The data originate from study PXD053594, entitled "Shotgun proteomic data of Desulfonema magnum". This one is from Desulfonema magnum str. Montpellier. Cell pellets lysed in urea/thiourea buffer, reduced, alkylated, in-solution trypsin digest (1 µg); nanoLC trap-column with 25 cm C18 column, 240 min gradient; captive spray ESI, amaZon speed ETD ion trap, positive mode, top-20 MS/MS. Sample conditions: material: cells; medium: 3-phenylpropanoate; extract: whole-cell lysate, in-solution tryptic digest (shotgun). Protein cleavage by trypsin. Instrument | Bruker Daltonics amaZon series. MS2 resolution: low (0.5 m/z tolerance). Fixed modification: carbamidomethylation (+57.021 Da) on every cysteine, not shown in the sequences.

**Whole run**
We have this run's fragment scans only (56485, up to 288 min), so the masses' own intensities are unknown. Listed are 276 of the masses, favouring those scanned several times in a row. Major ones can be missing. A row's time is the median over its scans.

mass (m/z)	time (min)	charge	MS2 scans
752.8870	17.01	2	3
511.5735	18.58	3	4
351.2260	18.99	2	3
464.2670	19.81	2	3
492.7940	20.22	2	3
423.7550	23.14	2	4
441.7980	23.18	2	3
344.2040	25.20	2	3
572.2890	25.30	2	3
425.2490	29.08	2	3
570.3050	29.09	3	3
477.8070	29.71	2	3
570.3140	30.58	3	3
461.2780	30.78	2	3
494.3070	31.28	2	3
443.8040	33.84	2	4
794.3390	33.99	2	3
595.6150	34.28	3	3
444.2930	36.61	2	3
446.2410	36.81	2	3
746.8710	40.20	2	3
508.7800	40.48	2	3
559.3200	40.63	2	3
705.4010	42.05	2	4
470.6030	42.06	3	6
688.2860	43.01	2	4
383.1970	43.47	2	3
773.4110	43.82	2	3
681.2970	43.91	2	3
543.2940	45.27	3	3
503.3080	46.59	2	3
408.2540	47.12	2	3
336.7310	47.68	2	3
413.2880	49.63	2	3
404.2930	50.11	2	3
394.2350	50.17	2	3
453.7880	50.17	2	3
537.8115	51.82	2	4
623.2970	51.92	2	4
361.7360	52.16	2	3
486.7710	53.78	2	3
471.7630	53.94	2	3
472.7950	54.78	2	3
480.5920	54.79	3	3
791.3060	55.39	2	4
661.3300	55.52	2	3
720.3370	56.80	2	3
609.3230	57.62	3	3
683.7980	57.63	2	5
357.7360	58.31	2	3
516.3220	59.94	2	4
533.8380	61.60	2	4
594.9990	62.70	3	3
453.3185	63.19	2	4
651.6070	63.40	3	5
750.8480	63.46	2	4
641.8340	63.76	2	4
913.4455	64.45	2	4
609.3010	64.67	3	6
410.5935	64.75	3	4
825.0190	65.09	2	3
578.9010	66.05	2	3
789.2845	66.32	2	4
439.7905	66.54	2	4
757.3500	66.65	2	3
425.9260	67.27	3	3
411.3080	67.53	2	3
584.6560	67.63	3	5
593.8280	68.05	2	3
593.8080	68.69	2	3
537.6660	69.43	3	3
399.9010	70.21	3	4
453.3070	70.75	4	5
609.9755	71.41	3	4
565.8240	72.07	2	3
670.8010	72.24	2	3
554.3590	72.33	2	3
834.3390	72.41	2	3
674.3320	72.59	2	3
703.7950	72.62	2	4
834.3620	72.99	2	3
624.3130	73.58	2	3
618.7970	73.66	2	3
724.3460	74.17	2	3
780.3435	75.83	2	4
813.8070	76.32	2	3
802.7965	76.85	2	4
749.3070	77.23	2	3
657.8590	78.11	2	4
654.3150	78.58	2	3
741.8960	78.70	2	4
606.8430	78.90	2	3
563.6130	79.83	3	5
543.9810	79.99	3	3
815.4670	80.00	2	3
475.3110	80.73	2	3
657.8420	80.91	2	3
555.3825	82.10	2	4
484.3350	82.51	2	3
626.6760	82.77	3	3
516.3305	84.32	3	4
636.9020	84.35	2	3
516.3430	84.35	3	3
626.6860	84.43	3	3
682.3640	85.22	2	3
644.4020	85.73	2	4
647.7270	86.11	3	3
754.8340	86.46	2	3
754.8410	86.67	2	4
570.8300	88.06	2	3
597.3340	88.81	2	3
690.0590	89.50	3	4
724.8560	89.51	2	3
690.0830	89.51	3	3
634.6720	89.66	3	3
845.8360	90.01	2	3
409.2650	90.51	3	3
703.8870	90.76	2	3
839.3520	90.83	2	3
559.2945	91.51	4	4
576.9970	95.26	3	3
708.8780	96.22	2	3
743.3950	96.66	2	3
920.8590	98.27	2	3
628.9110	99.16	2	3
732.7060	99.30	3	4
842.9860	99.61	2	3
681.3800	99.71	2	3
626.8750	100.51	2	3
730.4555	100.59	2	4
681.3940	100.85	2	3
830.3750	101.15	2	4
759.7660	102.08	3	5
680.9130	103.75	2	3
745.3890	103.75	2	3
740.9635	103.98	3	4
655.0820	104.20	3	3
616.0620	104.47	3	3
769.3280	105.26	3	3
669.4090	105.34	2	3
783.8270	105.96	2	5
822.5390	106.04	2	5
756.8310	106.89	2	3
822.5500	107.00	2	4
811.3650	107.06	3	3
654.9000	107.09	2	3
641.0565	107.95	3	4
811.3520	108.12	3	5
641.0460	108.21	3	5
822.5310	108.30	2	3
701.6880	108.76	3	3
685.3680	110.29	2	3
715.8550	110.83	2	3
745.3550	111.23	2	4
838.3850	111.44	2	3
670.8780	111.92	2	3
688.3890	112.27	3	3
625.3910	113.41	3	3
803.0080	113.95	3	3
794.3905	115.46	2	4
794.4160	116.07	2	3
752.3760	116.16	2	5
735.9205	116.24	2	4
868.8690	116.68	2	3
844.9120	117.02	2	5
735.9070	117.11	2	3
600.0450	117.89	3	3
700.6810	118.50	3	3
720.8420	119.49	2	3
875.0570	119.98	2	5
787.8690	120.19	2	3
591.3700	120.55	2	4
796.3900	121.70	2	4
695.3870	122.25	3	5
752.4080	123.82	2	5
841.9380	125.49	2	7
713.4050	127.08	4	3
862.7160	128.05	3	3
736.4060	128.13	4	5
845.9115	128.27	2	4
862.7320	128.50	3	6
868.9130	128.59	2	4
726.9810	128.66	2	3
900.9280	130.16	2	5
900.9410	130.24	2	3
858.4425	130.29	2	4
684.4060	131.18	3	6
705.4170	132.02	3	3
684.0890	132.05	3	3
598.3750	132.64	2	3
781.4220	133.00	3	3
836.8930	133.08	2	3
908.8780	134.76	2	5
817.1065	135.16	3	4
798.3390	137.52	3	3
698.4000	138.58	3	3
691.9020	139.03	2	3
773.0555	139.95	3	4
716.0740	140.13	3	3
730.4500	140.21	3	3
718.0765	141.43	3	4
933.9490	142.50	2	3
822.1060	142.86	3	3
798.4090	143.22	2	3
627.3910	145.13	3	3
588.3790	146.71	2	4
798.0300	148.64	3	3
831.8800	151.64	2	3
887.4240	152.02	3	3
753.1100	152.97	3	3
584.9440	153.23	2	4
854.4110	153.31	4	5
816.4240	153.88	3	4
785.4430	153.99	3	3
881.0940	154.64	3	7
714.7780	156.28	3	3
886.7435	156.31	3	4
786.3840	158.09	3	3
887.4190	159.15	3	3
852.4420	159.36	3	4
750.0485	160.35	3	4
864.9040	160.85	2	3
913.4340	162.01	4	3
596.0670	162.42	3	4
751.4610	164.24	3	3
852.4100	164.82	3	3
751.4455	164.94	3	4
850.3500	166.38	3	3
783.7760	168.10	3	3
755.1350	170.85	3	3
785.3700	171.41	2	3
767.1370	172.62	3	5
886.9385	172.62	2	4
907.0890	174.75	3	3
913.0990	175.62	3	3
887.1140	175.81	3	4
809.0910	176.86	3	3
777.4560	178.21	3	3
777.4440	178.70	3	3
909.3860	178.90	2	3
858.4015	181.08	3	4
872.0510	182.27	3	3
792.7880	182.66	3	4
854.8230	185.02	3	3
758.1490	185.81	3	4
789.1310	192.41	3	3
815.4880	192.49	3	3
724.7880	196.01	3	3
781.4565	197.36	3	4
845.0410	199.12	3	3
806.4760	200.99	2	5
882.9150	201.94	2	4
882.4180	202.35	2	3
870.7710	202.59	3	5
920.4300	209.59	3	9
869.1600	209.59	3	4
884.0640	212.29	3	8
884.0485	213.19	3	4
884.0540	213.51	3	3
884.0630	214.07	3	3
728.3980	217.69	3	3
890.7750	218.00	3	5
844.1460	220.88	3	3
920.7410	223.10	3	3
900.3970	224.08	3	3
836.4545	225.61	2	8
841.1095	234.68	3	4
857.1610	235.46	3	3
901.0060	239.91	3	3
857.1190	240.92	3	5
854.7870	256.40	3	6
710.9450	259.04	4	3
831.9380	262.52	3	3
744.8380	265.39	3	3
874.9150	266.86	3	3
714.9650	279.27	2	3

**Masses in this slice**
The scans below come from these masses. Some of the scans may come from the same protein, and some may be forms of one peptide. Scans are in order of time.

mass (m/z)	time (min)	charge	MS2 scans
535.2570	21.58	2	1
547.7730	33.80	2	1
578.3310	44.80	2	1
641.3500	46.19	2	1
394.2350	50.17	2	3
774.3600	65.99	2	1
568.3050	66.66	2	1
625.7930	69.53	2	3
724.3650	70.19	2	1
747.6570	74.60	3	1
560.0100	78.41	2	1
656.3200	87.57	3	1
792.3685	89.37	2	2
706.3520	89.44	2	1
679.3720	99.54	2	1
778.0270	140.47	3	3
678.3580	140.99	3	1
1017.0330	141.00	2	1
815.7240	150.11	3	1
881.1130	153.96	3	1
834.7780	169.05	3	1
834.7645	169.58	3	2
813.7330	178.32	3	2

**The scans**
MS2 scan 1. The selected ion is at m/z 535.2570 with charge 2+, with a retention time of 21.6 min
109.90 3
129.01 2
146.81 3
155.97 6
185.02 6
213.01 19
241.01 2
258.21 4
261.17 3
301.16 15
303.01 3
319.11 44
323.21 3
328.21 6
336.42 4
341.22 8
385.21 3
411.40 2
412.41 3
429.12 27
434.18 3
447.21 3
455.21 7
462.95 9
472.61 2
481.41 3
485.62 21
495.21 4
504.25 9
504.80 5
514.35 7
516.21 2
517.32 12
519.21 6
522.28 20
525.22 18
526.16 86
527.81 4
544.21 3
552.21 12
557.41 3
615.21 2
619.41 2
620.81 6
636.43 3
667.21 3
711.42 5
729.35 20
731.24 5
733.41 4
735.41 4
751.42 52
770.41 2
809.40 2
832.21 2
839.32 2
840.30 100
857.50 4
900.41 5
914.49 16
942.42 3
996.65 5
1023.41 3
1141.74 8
Suggested sequence: VIQGTHDYH
Estimated confidence: very high, 99%
Protein: CGGC domain-containing protein (dnm_082870, A0A975BUW6)
Fragment ions:
mz,ion
840.30,y7-NH3
526.16,parent-H2O++
751.42,b7
319.11,y2
429.12,y7++
485.62,y8++
729.35,y6
213.01,b2
914.49,b8
301.16,y2-H2O
341.22,b3
155.97,y1
857.50,y7
733.41,b7-H2O
323.21,b3-H2O
434.18,y3
481.41,b5-H2O
636.43,b6
619.41,b6-NH3
839.32,y7-H2O

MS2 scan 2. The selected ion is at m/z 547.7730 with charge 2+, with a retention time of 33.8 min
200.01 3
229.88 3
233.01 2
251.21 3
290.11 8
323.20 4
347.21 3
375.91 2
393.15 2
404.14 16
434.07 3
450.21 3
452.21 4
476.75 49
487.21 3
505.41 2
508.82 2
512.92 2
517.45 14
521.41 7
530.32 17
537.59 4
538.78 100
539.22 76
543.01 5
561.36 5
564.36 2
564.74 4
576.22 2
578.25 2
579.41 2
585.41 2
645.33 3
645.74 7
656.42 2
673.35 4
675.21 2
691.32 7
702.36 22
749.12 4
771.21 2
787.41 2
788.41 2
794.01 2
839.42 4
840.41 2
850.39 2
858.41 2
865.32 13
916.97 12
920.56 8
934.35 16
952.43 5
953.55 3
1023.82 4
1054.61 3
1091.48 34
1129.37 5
Suggested sequence: AASYGQLNDR
Estimated confidence: very high, 99%
Protein: propanoyl-CoA C-acyltransferase (dnm_055560, A0A975BR19)
Fragment ions:
mz,ion
538.78,parent-H2O++
476.75,y8++
702.36,y6
934.35,y8-H2O
404.14,y3
517.45,y4
865.32,y7
290.11,y2
691.32,b7
952.43,y8
323.20,y5++
673.35,b7-H2O
645.33,y5
450.21,b5
953.55,y8 iso1
578.25,b6
787.41,b8-H2O
393.15,b4

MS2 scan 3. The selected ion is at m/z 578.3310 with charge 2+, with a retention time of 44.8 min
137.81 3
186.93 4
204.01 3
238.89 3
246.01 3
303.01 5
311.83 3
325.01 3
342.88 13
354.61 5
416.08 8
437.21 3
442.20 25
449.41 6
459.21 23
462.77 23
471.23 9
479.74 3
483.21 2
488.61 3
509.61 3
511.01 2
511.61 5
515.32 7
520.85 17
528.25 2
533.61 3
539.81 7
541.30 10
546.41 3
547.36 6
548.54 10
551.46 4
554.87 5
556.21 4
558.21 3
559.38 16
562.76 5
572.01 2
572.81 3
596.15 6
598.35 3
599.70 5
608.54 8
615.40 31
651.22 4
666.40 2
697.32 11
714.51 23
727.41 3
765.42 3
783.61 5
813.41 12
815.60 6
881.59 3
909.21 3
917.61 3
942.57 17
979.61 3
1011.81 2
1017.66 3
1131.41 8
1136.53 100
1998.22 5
Suggested sequence: DVQVVGVPSKK
Estimated confidence: very high, 99%
Protein: AMP binding domains-containing protein (dnm_037090, A0A975GNE0)
Fragment ions:
mz,ion
615.40,y6
442.20,b4
462.77,y9-H2O++ or y9-NH3++
459.21,y4
714.51,y7
520.85,y10++
813.41,y8
697.32,b7
541.30,b5
471.23,y9++
186.93,a2
558.21,y5
881.59,b9
325.01,b3-H2O

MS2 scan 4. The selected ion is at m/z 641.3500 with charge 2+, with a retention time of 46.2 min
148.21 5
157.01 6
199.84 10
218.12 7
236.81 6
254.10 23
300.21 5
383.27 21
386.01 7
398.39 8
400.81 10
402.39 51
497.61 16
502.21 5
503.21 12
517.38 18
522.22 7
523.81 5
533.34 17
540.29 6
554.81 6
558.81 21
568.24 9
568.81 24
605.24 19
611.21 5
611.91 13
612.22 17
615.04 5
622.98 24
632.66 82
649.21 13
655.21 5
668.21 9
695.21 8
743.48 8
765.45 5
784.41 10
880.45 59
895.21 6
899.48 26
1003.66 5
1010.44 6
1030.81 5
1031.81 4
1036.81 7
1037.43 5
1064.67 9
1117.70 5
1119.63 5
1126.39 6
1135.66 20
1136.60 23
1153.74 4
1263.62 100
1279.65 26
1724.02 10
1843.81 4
Suggested sequence: RPEGVPEDLAAK
Estimated confidence: very high, 99%
Protein: enoyl-CoA hydratase (dnm_055620, A0A975BPW0)
Fragment ions:
mz,ion
632.66,parent-H2O++
880.45,b8
402.39,y4
899.48,y9
254.10,b2
383.27,b3
1135.66,b11
517.38,y5
497.61,b9++
1064.67,b10
743.48,y7
522.22,b5-NH3
218.12,y2
1010.44,y10-H2O
1117.70,b11-H2O
765.45,b7

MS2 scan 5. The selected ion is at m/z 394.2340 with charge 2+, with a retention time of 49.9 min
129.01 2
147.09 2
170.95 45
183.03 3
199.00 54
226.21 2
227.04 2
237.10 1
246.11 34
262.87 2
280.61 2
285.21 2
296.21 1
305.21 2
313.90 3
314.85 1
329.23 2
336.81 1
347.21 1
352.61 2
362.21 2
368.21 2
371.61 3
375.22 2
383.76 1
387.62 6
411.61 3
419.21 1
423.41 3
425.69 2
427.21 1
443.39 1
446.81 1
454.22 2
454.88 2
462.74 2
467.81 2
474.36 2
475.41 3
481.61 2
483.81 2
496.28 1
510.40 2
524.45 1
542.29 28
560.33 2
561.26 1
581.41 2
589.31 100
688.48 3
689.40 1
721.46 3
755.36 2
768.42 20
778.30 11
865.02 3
Suggested sequence: VVDLDVK
Estimated confidence: high, 95%
Protein: enoyl-CoA hydratase (dnm_055620, A0A975BPW0)
Fragment ions:
mz,ion
589.31,y5
199.00,b2
170.95,a2
246.11,y2
542.29,b5
688.48,y6
474.36,y4
689.40,y6 iso1

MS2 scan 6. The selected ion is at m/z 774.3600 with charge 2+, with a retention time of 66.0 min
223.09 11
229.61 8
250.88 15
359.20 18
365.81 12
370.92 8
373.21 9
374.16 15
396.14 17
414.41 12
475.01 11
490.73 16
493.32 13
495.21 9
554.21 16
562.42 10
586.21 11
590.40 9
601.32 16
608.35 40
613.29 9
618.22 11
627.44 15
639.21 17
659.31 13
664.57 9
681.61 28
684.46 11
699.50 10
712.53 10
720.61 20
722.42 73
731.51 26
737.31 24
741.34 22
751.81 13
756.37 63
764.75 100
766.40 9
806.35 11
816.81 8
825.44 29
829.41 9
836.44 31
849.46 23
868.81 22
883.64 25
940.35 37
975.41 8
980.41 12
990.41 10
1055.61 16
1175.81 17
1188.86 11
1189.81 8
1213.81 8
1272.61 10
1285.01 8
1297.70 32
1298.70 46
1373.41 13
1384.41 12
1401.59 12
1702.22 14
Suggested sequence: HIYAQVIDDTCGR
Estimated confidence: very high, 99%
Protein: Large ribosomal subunit protein uL18 (rplR, A0A975BHB2)
Fragment ions:
mz,ion
1298.70,b11-H2O
608.35,y5
1297.70,y11
836.44,y7
825.44,b7
1055.61,b9
374.16,y3-H2O
493.32,y4
414.41,b3
684.46,a6
223.09,a2
712.53,b6
613.29,b5
590.40,y5-H2O

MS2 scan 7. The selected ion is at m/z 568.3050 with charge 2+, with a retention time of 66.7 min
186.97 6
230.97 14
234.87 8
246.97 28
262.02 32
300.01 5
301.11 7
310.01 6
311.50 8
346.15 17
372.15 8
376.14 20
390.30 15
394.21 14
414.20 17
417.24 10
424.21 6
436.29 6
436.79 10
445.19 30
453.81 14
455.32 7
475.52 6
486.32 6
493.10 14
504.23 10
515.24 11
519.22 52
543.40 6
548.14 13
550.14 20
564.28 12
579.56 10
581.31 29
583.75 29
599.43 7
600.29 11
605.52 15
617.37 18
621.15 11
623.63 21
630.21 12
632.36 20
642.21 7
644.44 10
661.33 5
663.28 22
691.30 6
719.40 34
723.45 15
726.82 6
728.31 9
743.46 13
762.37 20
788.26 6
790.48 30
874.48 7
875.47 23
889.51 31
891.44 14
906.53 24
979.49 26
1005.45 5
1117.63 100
Suggested sequence: VFVASIEQSR
Estimated confidence: very high, 99%
Protein: Tungsten-containing aldehyde:ferredoxin oxidoreductase (bamB, A0A975BT57)
Fragment ions:
mz,ion
519.22,y4
719.40,y6
262.02,y2
889.51,y8
445.19,y8++
790.48,y7
246.97,b2
632.36,y5
617.37,b6
346.15,b3
390.30,y3
504.23,b5
417.24,b4
728.31,b7-H2O
372.15,y3-H2O
874.48,b8
599.43,b6-H2O
486.32,b5-H2O
436.29,y8-H2O++

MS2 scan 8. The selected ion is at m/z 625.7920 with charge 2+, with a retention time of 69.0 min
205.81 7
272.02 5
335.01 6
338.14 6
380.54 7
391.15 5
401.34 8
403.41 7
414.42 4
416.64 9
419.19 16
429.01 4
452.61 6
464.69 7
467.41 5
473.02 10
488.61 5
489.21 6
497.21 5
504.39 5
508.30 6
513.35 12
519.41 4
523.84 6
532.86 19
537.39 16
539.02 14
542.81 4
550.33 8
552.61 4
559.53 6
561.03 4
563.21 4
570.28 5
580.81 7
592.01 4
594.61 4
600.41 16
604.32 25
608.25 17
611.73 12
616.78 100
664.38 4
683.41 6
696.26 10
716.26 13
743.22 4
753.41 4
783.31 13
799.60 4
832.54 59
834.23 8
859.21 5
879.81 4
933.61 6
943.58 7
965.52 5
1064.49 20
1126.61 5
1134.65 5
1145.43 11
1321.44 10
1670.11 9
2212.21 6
Suggested sequence: VSMTPAGVETMK
Estimated confidence: moderate, 80%
Protein: Alanine dehydrogenase (ald, A0A975BNK7), if the peptide is right
Fragment ions:
mz,ion
616.78,parent-H2O++
832.54,y8
1064.49,y10
532.86,y10++
419.19,b4
416.64,y8++
401.34,b4-H2O
933.61,y9
523.84,y10-H2O++
508.30,y4
467.41,y9++
1134.65,y11-NH3
570.28,b6-NH3
391.15,a4
664.38,y6
743.22,b8

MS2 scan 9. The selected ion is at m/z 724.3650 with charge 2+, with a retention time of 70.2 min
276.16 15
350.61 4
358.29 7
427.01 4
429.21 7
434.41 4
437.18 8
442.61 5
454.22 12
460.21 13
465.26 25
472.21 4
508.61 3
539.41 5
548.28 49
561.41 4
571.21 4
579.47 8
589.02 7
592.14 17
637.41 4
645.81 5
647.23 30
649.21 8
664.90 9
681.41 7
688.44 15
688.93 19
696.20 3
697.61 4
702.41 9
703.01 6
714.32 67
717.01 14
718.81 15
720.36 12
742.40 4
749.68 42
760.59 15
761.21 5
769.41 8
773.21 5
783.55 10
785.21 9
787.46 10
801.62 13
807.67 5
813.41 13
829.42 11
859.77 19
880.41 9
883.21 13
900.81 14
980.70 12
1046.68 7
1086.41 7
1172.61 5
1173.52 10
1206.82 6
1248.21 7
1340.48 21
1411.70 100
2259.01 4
Suggested sequence: EADSSVVLVNASTR
Estimated confidence: high, 90%
Protein: Gamma-glutamyl phosphate reductase (proA, A0A975BNM0)
Fragment ions:
mz,ion
548.28,y5
647.23,y6
859.77,y8
276.16,y2
688.44,b7
760.59,y7
900.81,b9
801.62,b8
783.55,b8-H2O
1172.61,b12
561.41,a6
472.21,b5-H2O
571.21,b6-H2O
434.41,y4
742.40,y7-H2O

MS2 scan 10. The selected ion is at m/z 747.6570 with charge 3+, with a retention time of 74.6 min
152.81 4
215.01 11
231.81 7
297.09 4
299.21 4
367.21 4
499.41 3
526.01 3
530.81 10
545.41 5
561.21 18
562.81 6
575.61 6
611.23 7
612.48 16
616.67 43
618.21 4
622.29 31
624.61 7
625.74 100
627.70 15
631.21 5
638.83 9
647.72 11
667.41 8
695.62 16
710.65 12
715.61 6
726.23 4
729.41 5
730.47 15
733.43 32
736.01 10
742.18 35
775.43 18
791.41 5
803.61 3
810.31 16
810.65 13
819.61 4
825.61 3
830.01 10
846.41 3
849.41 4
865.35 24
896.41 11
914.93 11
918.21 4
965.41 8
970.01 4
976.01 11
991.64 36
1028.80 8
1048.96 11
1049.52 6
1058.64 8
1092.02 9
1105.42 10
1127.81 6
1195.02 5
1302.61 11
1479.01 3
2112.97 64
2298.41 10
Suggested sequence: KGEVVFDTDERPMDTNMEK
Estimated confidence: very high, 99%
Protein: Acetyl-CoA acetyltransferase (dnm_072130, A0A975BT60)
Fragment ions:
mz,ion
625.74,y10++
2112.97,y18
616.67,y10-H2O++
991.64,b9
733.43,y12++
622.29,y5
865.35,y14++
775.43,b7
561.21,y9++ or b10++
810.31,b14++
612.48,b16+++
638.83,b11++
965.41,y8
1028.80,y17++
791.41,y13++
918.21,b16++
297.09,b3-H2O

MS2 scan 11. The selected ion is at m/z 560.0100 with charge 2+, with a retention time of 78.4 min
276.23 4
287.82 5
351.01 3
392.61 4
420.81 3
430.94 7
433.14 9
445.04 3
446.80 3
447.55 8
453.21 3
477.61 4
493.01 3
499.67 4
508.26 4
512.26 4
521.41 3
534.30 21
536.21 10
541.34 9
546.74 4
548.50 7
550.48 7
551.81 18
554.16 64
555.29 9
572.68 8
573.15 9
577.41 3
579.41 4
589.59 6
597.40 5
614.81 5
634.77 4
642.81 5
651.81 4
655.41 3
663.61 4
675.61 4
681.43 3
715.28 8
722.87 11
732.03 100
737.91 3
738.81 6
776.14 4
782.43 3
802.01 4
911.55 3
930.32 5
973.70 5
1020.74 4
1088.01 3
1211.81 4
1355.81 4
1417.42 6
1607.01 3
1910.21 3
Suggested sequence: no confident match

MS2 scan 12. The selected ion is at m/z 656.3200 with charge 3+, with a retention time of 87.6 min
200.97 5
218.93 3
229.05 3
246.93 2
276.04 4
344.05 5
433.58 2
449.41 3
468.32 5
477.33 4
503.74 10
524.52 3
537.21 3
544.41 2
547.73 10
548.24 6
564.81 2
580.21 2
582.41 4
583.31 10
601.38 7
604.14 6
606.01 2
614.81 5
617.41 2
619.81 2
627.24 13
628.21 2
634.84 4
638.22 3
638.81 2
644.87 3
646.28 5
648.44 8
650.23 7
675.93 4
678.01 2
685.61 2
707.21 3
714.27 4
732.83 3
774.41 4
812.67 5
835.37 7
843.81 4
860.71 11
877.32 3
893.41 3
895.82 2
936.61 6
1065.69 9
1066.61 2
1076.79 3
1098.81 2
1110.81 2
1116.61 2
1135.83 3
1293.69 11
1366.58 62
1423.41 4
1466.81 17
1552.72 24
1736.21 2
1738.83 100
Suggested sequence: DIDASVICSAPEYDKQR
Estimated confidence: very high, 99%
Protein: propanoyl-CoA C-acyltransferase (dnm_055560, A0A975BR19)
Fragment ions:
mz,ion
1738.83,y15
1366.58,y11
1552.72,y13
627.24,y10++
860.71,y15-H2O++
547.73,y9++
583.31,b6-H2O
503.74,y8++
601.38,b6
200.97,a2
344.05,b3
468.32,y7++
812.67,y14++
714.27,b7
229.05,b2

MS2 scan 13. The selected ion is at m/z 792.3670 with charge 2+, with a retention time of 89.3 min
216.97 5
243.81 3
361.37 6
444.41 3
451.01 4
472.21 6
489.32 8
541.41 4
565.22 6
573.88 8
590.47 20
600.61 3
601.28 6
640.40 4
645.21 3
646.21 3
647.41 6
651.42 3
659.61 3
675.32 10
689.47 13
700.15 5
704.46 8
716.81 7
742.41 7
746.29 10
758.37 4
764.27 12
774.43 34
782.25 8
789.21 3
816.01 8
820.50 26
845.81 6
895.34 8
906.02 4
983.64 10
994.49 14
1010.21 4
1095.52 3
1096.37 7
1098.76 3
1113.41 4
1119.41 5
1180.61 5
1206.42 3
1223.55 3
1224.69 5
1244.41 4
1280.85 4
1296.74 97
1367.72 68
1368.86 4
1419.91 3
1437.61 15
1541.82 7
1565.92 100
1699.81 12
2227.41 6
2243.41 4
Suggested sequence: SEAPTDYMVTQTIK
Estimated confidence: very high, 99%
Protein: DUF4198 (dnm_028700, A0A975GMF4)
Fragment ions:
mz,ion
1296.74,y11
1367.72,y12
820.50,y7
590.47,y5
1437.61,b13
994.49,b9
689.47,y6
764.27,b7
675.32,y12-H2O++
983.64,y8
746.29,b7-H2O
895.34,b8
489.32,y4
601.28,b6
361.37,y3
1368.86,y12 iso1
1206.42,b11-NH3
600.61,y10++
1223.55,b11
1095.52,b10

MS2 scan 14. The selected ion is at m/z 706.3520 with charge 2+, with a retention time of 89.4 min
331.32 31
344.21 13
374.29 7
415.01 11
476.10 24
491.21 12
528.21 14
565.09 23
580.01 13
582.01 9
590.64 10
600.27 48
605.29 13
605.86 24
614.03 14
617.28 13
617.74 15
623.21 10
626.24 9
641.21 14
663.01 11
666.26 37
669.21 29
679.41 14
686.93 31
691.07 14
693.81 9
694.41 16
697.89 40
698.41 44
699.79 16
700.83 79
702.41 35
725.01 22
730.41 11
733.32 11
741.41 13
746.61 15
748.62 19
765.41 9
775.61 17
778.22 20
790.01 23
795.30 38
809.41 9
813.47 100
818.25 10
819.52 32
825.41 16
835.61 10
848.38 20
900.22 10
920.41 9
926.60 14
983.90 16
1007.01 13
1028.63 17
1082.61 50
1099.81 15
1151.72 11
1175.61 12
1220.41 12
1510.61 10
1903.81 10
Suggested sequence: ADQNGIFTYASPK
Estimated confidence: moderate, 75%
Protein: DUF4198 (dnm_028700, A0A975GMF4), if the peptide is right
Fragment ions:
mz,ion
813.47,y7
666.26,y6
331.32,y3
746.61,b7
926.60,y8

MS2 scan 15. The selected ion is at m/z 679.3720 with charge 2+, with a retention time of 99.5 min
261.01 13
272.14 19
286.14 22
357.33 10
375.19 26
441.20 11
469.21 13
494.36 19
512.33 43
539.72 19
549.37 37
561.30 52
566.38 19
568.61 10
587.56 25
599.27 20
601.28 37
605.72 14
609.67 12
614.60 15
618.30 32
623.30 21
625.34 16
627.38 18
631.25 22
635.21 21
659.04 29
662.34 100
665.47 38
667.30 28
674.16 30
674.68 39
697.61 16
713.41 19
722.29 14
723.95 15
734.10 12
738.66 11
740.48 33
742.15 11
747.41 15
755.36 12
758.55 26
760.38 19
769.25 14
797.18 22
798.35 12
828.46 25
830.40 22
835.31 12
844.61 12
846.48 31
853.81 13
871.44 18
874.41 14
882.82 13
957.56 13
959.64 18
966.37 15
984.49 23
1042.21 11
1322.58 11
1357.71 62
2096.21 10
Suggested sequence: AITIIDIGGQDNK
Estimated confidence: very high, 99%
Protein: CoA enzyme activase (dnm_025900, A0A975BJF3)
Fragment ions:
mz,ion
561.30,y5
512.33,b5
601.28,y6-NH3
740.48,b7
618.30,y6
846.48,y8
828.46,y8-H2O
587.56,y11++
286.14,b3
713.41,y7-H2O
494.36,b5-H2O
627.38,b6
959.64,y9
357.33,y7-H2O++

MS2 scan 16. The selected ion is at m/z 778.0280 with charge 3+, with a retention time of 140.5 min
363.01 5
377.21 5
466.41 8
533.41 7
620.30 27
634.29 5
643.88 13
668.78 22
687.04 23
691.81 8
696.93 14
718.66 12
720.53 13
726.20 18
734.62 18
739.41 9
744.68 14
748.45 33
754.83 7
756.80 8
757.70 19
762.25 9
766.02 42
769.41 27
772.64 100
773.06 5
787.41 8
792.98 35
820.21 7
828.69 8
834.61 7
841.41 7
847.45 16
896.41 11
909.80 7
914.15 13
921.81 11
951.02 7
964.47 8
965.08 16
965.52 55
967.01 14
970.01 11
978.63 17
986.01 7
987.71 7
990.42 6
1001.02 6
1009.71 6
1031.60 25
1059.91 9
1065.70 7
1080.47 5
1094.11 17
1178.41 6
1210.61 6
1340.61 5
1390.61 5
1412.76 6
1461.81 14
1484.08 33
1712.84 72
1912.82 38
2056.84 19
Suggested sequence: KTLFENAFNAMSMVQDQTEK
Estimated confidence: very high, 99%
Protein: Phasin domain-containing protein (dnm_047690, A0A975GPD3)
Fragment ions:
mz,ion
1712.84,b15
792.98,b14++
748.45,y6
620.30,y5
668.78,b12-H2O++
2056.84,b18
734.62,b13-H2O++
978.63,b17++ or y8
847.45,y7
921.81,y16++
787.41,b7-NH3
377.21,y3

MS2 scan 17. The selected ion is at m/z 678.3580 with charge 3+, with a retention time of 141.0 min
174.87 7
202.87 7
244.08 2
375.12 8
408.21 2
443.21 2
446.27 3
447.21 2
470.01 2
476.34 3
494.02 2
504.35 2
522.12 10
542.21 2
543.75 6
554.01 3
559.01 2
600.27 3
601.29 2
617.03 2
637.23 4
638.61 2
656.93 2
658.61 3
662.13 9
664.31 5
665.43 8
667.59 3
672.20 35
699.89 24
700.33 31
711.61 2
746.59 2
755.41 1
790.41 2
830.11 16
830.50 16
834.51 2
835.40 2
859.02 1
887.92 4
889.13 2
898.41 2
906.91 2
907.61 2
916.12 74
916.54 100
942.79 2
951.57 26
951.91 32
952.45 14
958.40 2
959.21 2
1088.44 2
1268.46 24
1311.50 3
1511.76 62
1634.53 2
Suggested sequence: MAGDFLAQLPWVNEEGKK
Estimated confidence: very high, 99%
Protein: Phasin domain-containing protein (dnm_047690, A0A975GPD3)
Fragment ions:
mz,ion
916.12,y16++
1511.76,y13
672.20,parent-H2O+++
951.91,y17++
700.33,y12++
830.11,y14++
522.12,b5
375.12,b4
665.43,b12++
174.87,a2
202.87,b2
543.75,y9++
664.31,y11++
887.92,y15++
1311.50,b12-H2O
600.27,y10++

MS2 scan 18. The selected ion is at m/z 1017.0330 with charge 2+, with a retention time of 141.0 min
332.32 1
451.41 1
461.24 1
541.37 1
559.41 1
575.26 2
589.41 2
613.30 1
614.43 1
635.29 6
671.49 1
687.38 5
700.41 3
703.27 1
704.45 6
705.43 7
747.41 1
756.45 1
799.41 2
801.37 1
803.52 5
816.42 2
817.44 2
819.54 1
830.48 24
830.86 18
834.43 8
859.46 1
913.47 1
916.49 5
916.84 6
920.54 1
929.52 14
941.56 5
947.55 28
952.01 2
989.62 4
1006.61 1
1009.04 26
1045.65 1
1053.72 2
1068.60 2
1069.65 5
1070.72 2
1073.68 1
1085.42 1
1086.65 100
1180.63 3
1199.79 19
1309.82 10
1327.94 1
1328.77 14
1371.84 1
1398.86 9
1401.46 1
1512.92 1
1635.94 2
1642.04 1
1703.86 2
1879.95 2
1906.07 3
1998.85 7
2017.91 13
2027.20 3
Suggested sequence: MAGDFLAQLPWVNEEGKK
Estimated confidence: very high, 99%
Protein: Phasin domain-containing protein (dnm_047690, A0A975GPD3)
Fragment ions:
mz,ion
1086.65,y9
947.55,b9
1199.79,y10
929.52,b9-H2O
1309.82,y11-H2O
1398.86,y12
834.43,b8
704.45,y6
635.29,b6
687.38,y6-NH3
803.52,y7
1069.65,y9-NH3
989.62,y8
816.42,b8-H2O
1070.72,y9-NH3 iso1
332.32,y3

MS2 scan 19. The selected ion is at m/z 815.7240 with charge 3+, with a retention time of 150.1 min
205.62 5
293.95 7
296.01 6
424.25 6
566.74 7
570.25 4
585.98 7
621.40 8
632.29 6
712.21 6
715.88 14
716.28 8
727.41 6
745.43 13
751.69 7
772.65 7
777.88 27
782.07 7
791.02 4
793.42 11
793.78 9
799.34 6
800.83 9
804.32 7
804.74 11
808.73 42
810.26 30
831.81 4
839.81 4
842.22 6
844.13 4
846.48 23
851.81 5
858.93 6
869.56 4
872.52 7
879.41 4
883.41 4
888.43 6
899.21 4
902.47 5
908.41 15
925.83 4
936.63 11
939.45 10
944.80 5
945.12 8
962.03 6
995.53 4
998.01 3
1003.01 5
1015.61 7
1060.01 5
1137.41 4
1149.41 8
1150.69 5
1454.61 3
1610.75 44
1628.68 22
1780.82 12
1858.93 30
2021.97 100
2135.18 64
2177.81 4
Suggested sequence: NPVIYDELAADLVEEQKDIDR
Estimated confidence: high, 90%
Protein: 4Fe-4S cluster protein (dnm_084970, A0A975BVS8)
Fragment ions:
mz,ion
2021.97,y17
2135.18,y18
1858.93,y16
777.88,y20+++
715.88,y12++
745.43,y19+++
751.69,y13++
872.52,y15++
1015.61,b9
424.25,b4
570.25,b5-NH3

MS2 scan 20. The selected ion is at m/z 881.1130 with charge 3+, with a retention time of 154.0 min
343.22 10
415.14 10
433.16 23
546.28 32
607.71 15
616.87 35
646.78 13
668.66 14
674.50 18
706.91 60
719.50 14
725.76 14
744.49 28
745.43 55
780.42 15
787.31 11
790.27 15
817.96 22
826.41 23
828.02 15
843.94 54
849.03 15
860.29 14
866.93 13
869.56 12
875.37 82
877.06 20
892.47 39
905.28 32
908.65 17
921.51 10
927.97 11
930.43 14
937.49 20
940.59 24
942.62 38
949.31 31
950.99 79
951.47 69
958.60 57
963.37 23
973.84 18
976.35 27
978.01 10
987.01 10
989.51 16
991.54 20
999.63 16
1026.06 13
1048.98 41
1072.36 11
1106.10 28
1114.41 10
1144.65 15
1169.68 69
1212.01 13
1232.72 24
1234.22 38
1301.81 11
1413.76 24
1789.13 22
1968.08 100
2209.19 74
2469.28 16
Suggested sequence: ILINRPEAMNALNEAVFAQLEER
Estimated confidence: very high, 99%
Protein: enoyl-CoA hydratase (dnm_055620, A0A975BPW0)
Fragment ions:
mz,ion
1968.08,b18
2209.19,b20
1169.68,b21++
745.43,y6
1048.98,b19++
892.47,y7
1234.22,b22++
546.28,y4
949.31,b17++
826.41,b15++
433.16,y3
991.54,y8
674.50,y5
790.27,b14++
668.66,b12++
725.76,b13++
866.93,b16-NH3++ or b16-H2O++
415.14,y3-H2O

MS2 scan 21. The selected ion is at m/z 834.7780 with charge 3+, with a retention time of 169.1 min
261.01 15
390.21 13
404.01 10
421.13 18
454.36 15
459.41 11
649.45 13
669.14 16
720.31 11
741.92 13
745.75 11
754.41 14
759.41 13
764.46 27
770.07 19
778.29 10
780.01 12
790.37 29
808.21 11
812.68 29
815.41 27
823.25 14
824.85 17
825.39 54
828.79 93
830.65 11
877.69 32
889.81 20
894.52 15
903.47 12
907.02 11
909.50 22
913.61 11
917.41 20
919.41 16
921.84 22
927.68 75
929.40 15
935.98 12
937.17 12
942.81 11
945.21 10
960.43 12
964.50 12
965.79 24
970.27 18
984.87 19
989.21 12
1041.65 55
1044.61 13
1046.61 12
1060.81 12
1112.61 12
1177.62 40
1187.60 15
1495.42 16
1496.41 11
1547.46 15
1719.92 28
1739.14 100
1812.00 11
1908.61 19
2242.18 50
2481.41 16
Suggested sequence: KLVIPSIGGAAEMLTGSLDDICNK
Estimated confidence: very high, 99%
Protein: Electron transfer flavoprotein subunit beta (etfB2, A0A975GQN8)
Fragment ions:
mz,ion
1739.14,b18
828.79,parent-H2O+++
927.68,b19++
1041.65,b21++
2242.18,b22
877.69,y7
764.46,y6
770.07,b16++
421.13,y3
1187.60,y23++
454.36,b4
649.45,y5
741.92,b15++
1112.61,b22-H2O++
964.50,y8

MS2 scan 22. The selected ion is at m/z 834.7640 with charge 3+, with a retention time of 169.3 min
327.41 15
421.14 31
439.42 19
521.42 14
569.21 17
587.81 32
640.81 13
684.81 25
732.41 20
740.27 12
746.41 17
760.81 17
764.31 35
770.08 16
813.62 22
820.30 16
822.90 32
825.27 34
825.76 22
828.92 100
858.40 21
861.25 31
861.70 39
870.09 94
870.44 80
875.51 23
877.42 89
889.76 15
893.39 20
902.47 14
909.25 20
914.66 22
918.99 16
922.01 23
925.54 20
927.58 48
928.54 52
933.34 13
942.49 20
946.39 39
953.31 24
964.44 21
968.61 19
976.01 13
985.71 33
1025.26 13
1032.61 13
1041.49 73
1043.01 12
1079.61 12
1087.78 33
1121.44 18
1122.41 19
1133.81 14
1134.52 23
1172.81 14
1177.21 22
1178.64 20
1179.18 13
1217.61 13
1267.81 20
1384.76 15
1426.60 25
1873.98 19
The same precursor as scan 21 and at about the same time. Recurring here: that scan's b16++, b19++, b21++, y3, y6, y7 and y8.
Suggested sequence: KLVIPSIGGAAEMLTGSLDDICNK
Estimated confidence: very high, 99%
Protein: Electron transfer flavoprotein subunit beta (etfB2, A0A975GQN8)
Fragment ions:
mz,ion
828.92,parent-H2O+++
870.09,b18++
877.42,y7
1041.49,b21++
927.58,b19++
946.39,y8-H2O
764.31,y6
421.14,y3
861.25,b18-H2O++
813.62,b17++
964.44,y8
1267.81,b13
1178.64,b23++ or y23-H2O++
732.41,b15-H2O++
439.42,y7++
1122.41,y10
1121.44,b22++
569.21,b12++
746.41,y6-H2O
770.08,b16++
918.99,b19-NH3++ or b19-H2O++
1025.26,y20++
933.34,y18++
1217.61,y11-H2O
1032.61,b21-H2O++

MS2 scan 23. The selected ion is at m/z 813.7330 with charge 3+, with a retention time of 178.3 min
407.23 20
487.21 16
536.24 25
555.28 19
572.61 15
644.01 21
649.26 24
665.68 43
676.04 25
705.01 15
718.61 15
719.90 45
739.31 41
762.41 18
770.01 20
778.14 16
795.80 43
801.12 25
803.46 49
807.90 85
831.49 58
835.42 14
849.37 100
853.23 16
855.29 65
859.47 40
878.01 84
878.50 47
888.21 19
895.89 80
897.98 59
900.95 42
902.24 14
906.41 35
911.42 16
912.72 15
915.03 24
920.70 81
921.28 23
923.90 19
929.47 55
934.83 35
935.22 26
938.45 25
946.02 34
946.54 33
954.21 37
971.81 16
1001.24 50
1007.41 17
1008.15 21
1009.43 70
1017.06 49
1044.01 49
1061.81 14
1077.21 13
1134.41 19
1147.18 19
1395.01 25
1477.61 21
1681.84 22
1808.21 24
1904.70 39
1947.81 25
Suggested sequence: FDCTALHGVPTMFIAELEEMK
Estimated confidence: very high, 99%
Protein: AMP binding domains-containing protein (dnm_037090, A0A975GNE0)
Fragment ions:
mz,ion
849.37,y7
807.90,parent-H2O+++
895.89,b16++
1009.43,y18++
831.49,b15++
1001.24,b9
1017.06,b18++
719.90,y12++
795.80,b14++
665.68,b12++
739.31,b13++
536.24,y4
649.26,y5
1008.15,b18-H2O++
1477.61,b13
407.23,y3
1147.18,b20++
555.28,y9++
778.14,y6
902.24,b8

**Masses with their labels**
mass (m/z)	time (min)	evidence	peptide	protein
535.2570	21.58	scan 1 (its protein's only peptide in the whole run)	VIQGTHDYH	CGGC domain-containing protein (A0A975BUW6) (rests on one peptide)
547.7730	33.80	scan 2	AASYGQLNDR	propanoyl-CoA C-acyltransferase (A0A975BR19)
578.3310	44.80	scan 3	DVQVVGVPSKK	AMP binding domains-containing protein (A0A975GNE0)
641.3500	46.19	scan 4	RPEGVPEDLAAK	enoyl-CoA hydratase (A0A975BPW0)
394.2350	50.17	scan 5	VVDLDVK	enoyl-CoA hydratase (A0A975BPW0)
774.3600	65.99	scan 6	HIYAQVIDDTCGR	rplR
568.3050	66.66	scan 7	VFVASIEQSR	bamB
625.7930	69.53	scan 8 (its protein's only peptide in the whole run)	VSMTPAGVETMK (uncertain)	ald, if the peptide is right (rests on one peptide)
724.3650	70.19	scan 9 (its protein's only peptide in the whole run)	EADSSVVLVNASTR	proA (rests on one peptide)
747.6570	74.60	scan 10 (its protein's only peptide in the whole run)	KGEVVFDTDERPMDTNMEK	Acetyl-CoA acetyltransferase (A0A975BT60) (rests on one peptide)
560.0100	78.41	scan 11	unknown	-
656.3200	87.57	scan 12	DIDASVICSAPEYDKQR	propanoyl-CoA C-acyltransferase (A0A975BR19)
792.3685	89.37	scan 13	SEAPTDYMVTQTIK	DUF4198 (A0A975GMF4)
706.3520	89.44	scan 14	ADQNGIFTYASPK (uncertain)	DUF4198 (A0A975GMF4), if the peptide is right
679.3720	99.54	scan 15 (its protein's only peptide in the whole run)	AITIIDIGGQDNK	CoA enzyme activase (A0A975BJF3) (rests on one peptide)
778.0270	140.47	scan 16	KTLFENAFNAMSMVQDQTEK	Phasin domain-containing protein (A0A975GPD3)
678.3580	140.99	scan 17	MAGDFLAQLPWVNEEGKK	Phasin domain-containing protein (A0A975GPD3)
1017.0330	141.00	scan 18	MAGDFLAQLPWVNEEGKK	Phasin domain-containing protein (A0A975GPD3)
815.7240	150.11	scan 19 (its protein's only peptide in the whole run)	NPVIYDELAADLVEEQKDIDR	4Fe-4S cluster protein (A0A975BVS8) (rests on one peptide)
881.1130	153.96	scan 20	ILINRPEAMNALNEAVFAQLEER	enoyl-CoA hydratase (A0A975BPW0)
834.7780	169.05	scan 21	KLVIPSIGGAAEMLTGSLDDICNK	etfB2
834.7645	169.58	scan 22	KLVIPSIGGAAEMLTGSLDDICNK	etfB2
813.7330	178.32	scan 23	FDCTALHGVPTMFIAELEEMK	AMP binding domains-containing protein (A0A975GNE0)

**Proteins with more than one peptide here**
- Scans 2 and 12: 2 peptides of propanoyl-CoA C-acyltransferase (dnm_055560, A0A975BR19). These scans cover residues 43-59 and 170-179 of its 388 residues.
- Scans 3 and 23: 2 peptides of AMP binding domains-containing protein (dnm_037090, A0A975GNE0). These scans cover residues 284-304 and 473-483 of its 560 residues.
- Scans 4, 5 and 20: 3 peptides of enoyl-CoA hydratase (dnm_055620, A0A975BPW0). These scans cover residues 372-378, 384-406 and 603-614 of its 679 residues.
- Scans 16, 17 and 18: 2 peptides of Phasin domain-containing protein (dnm_047690, A0A975GPD3). These scans cover residues 16-53 of its 87 residues.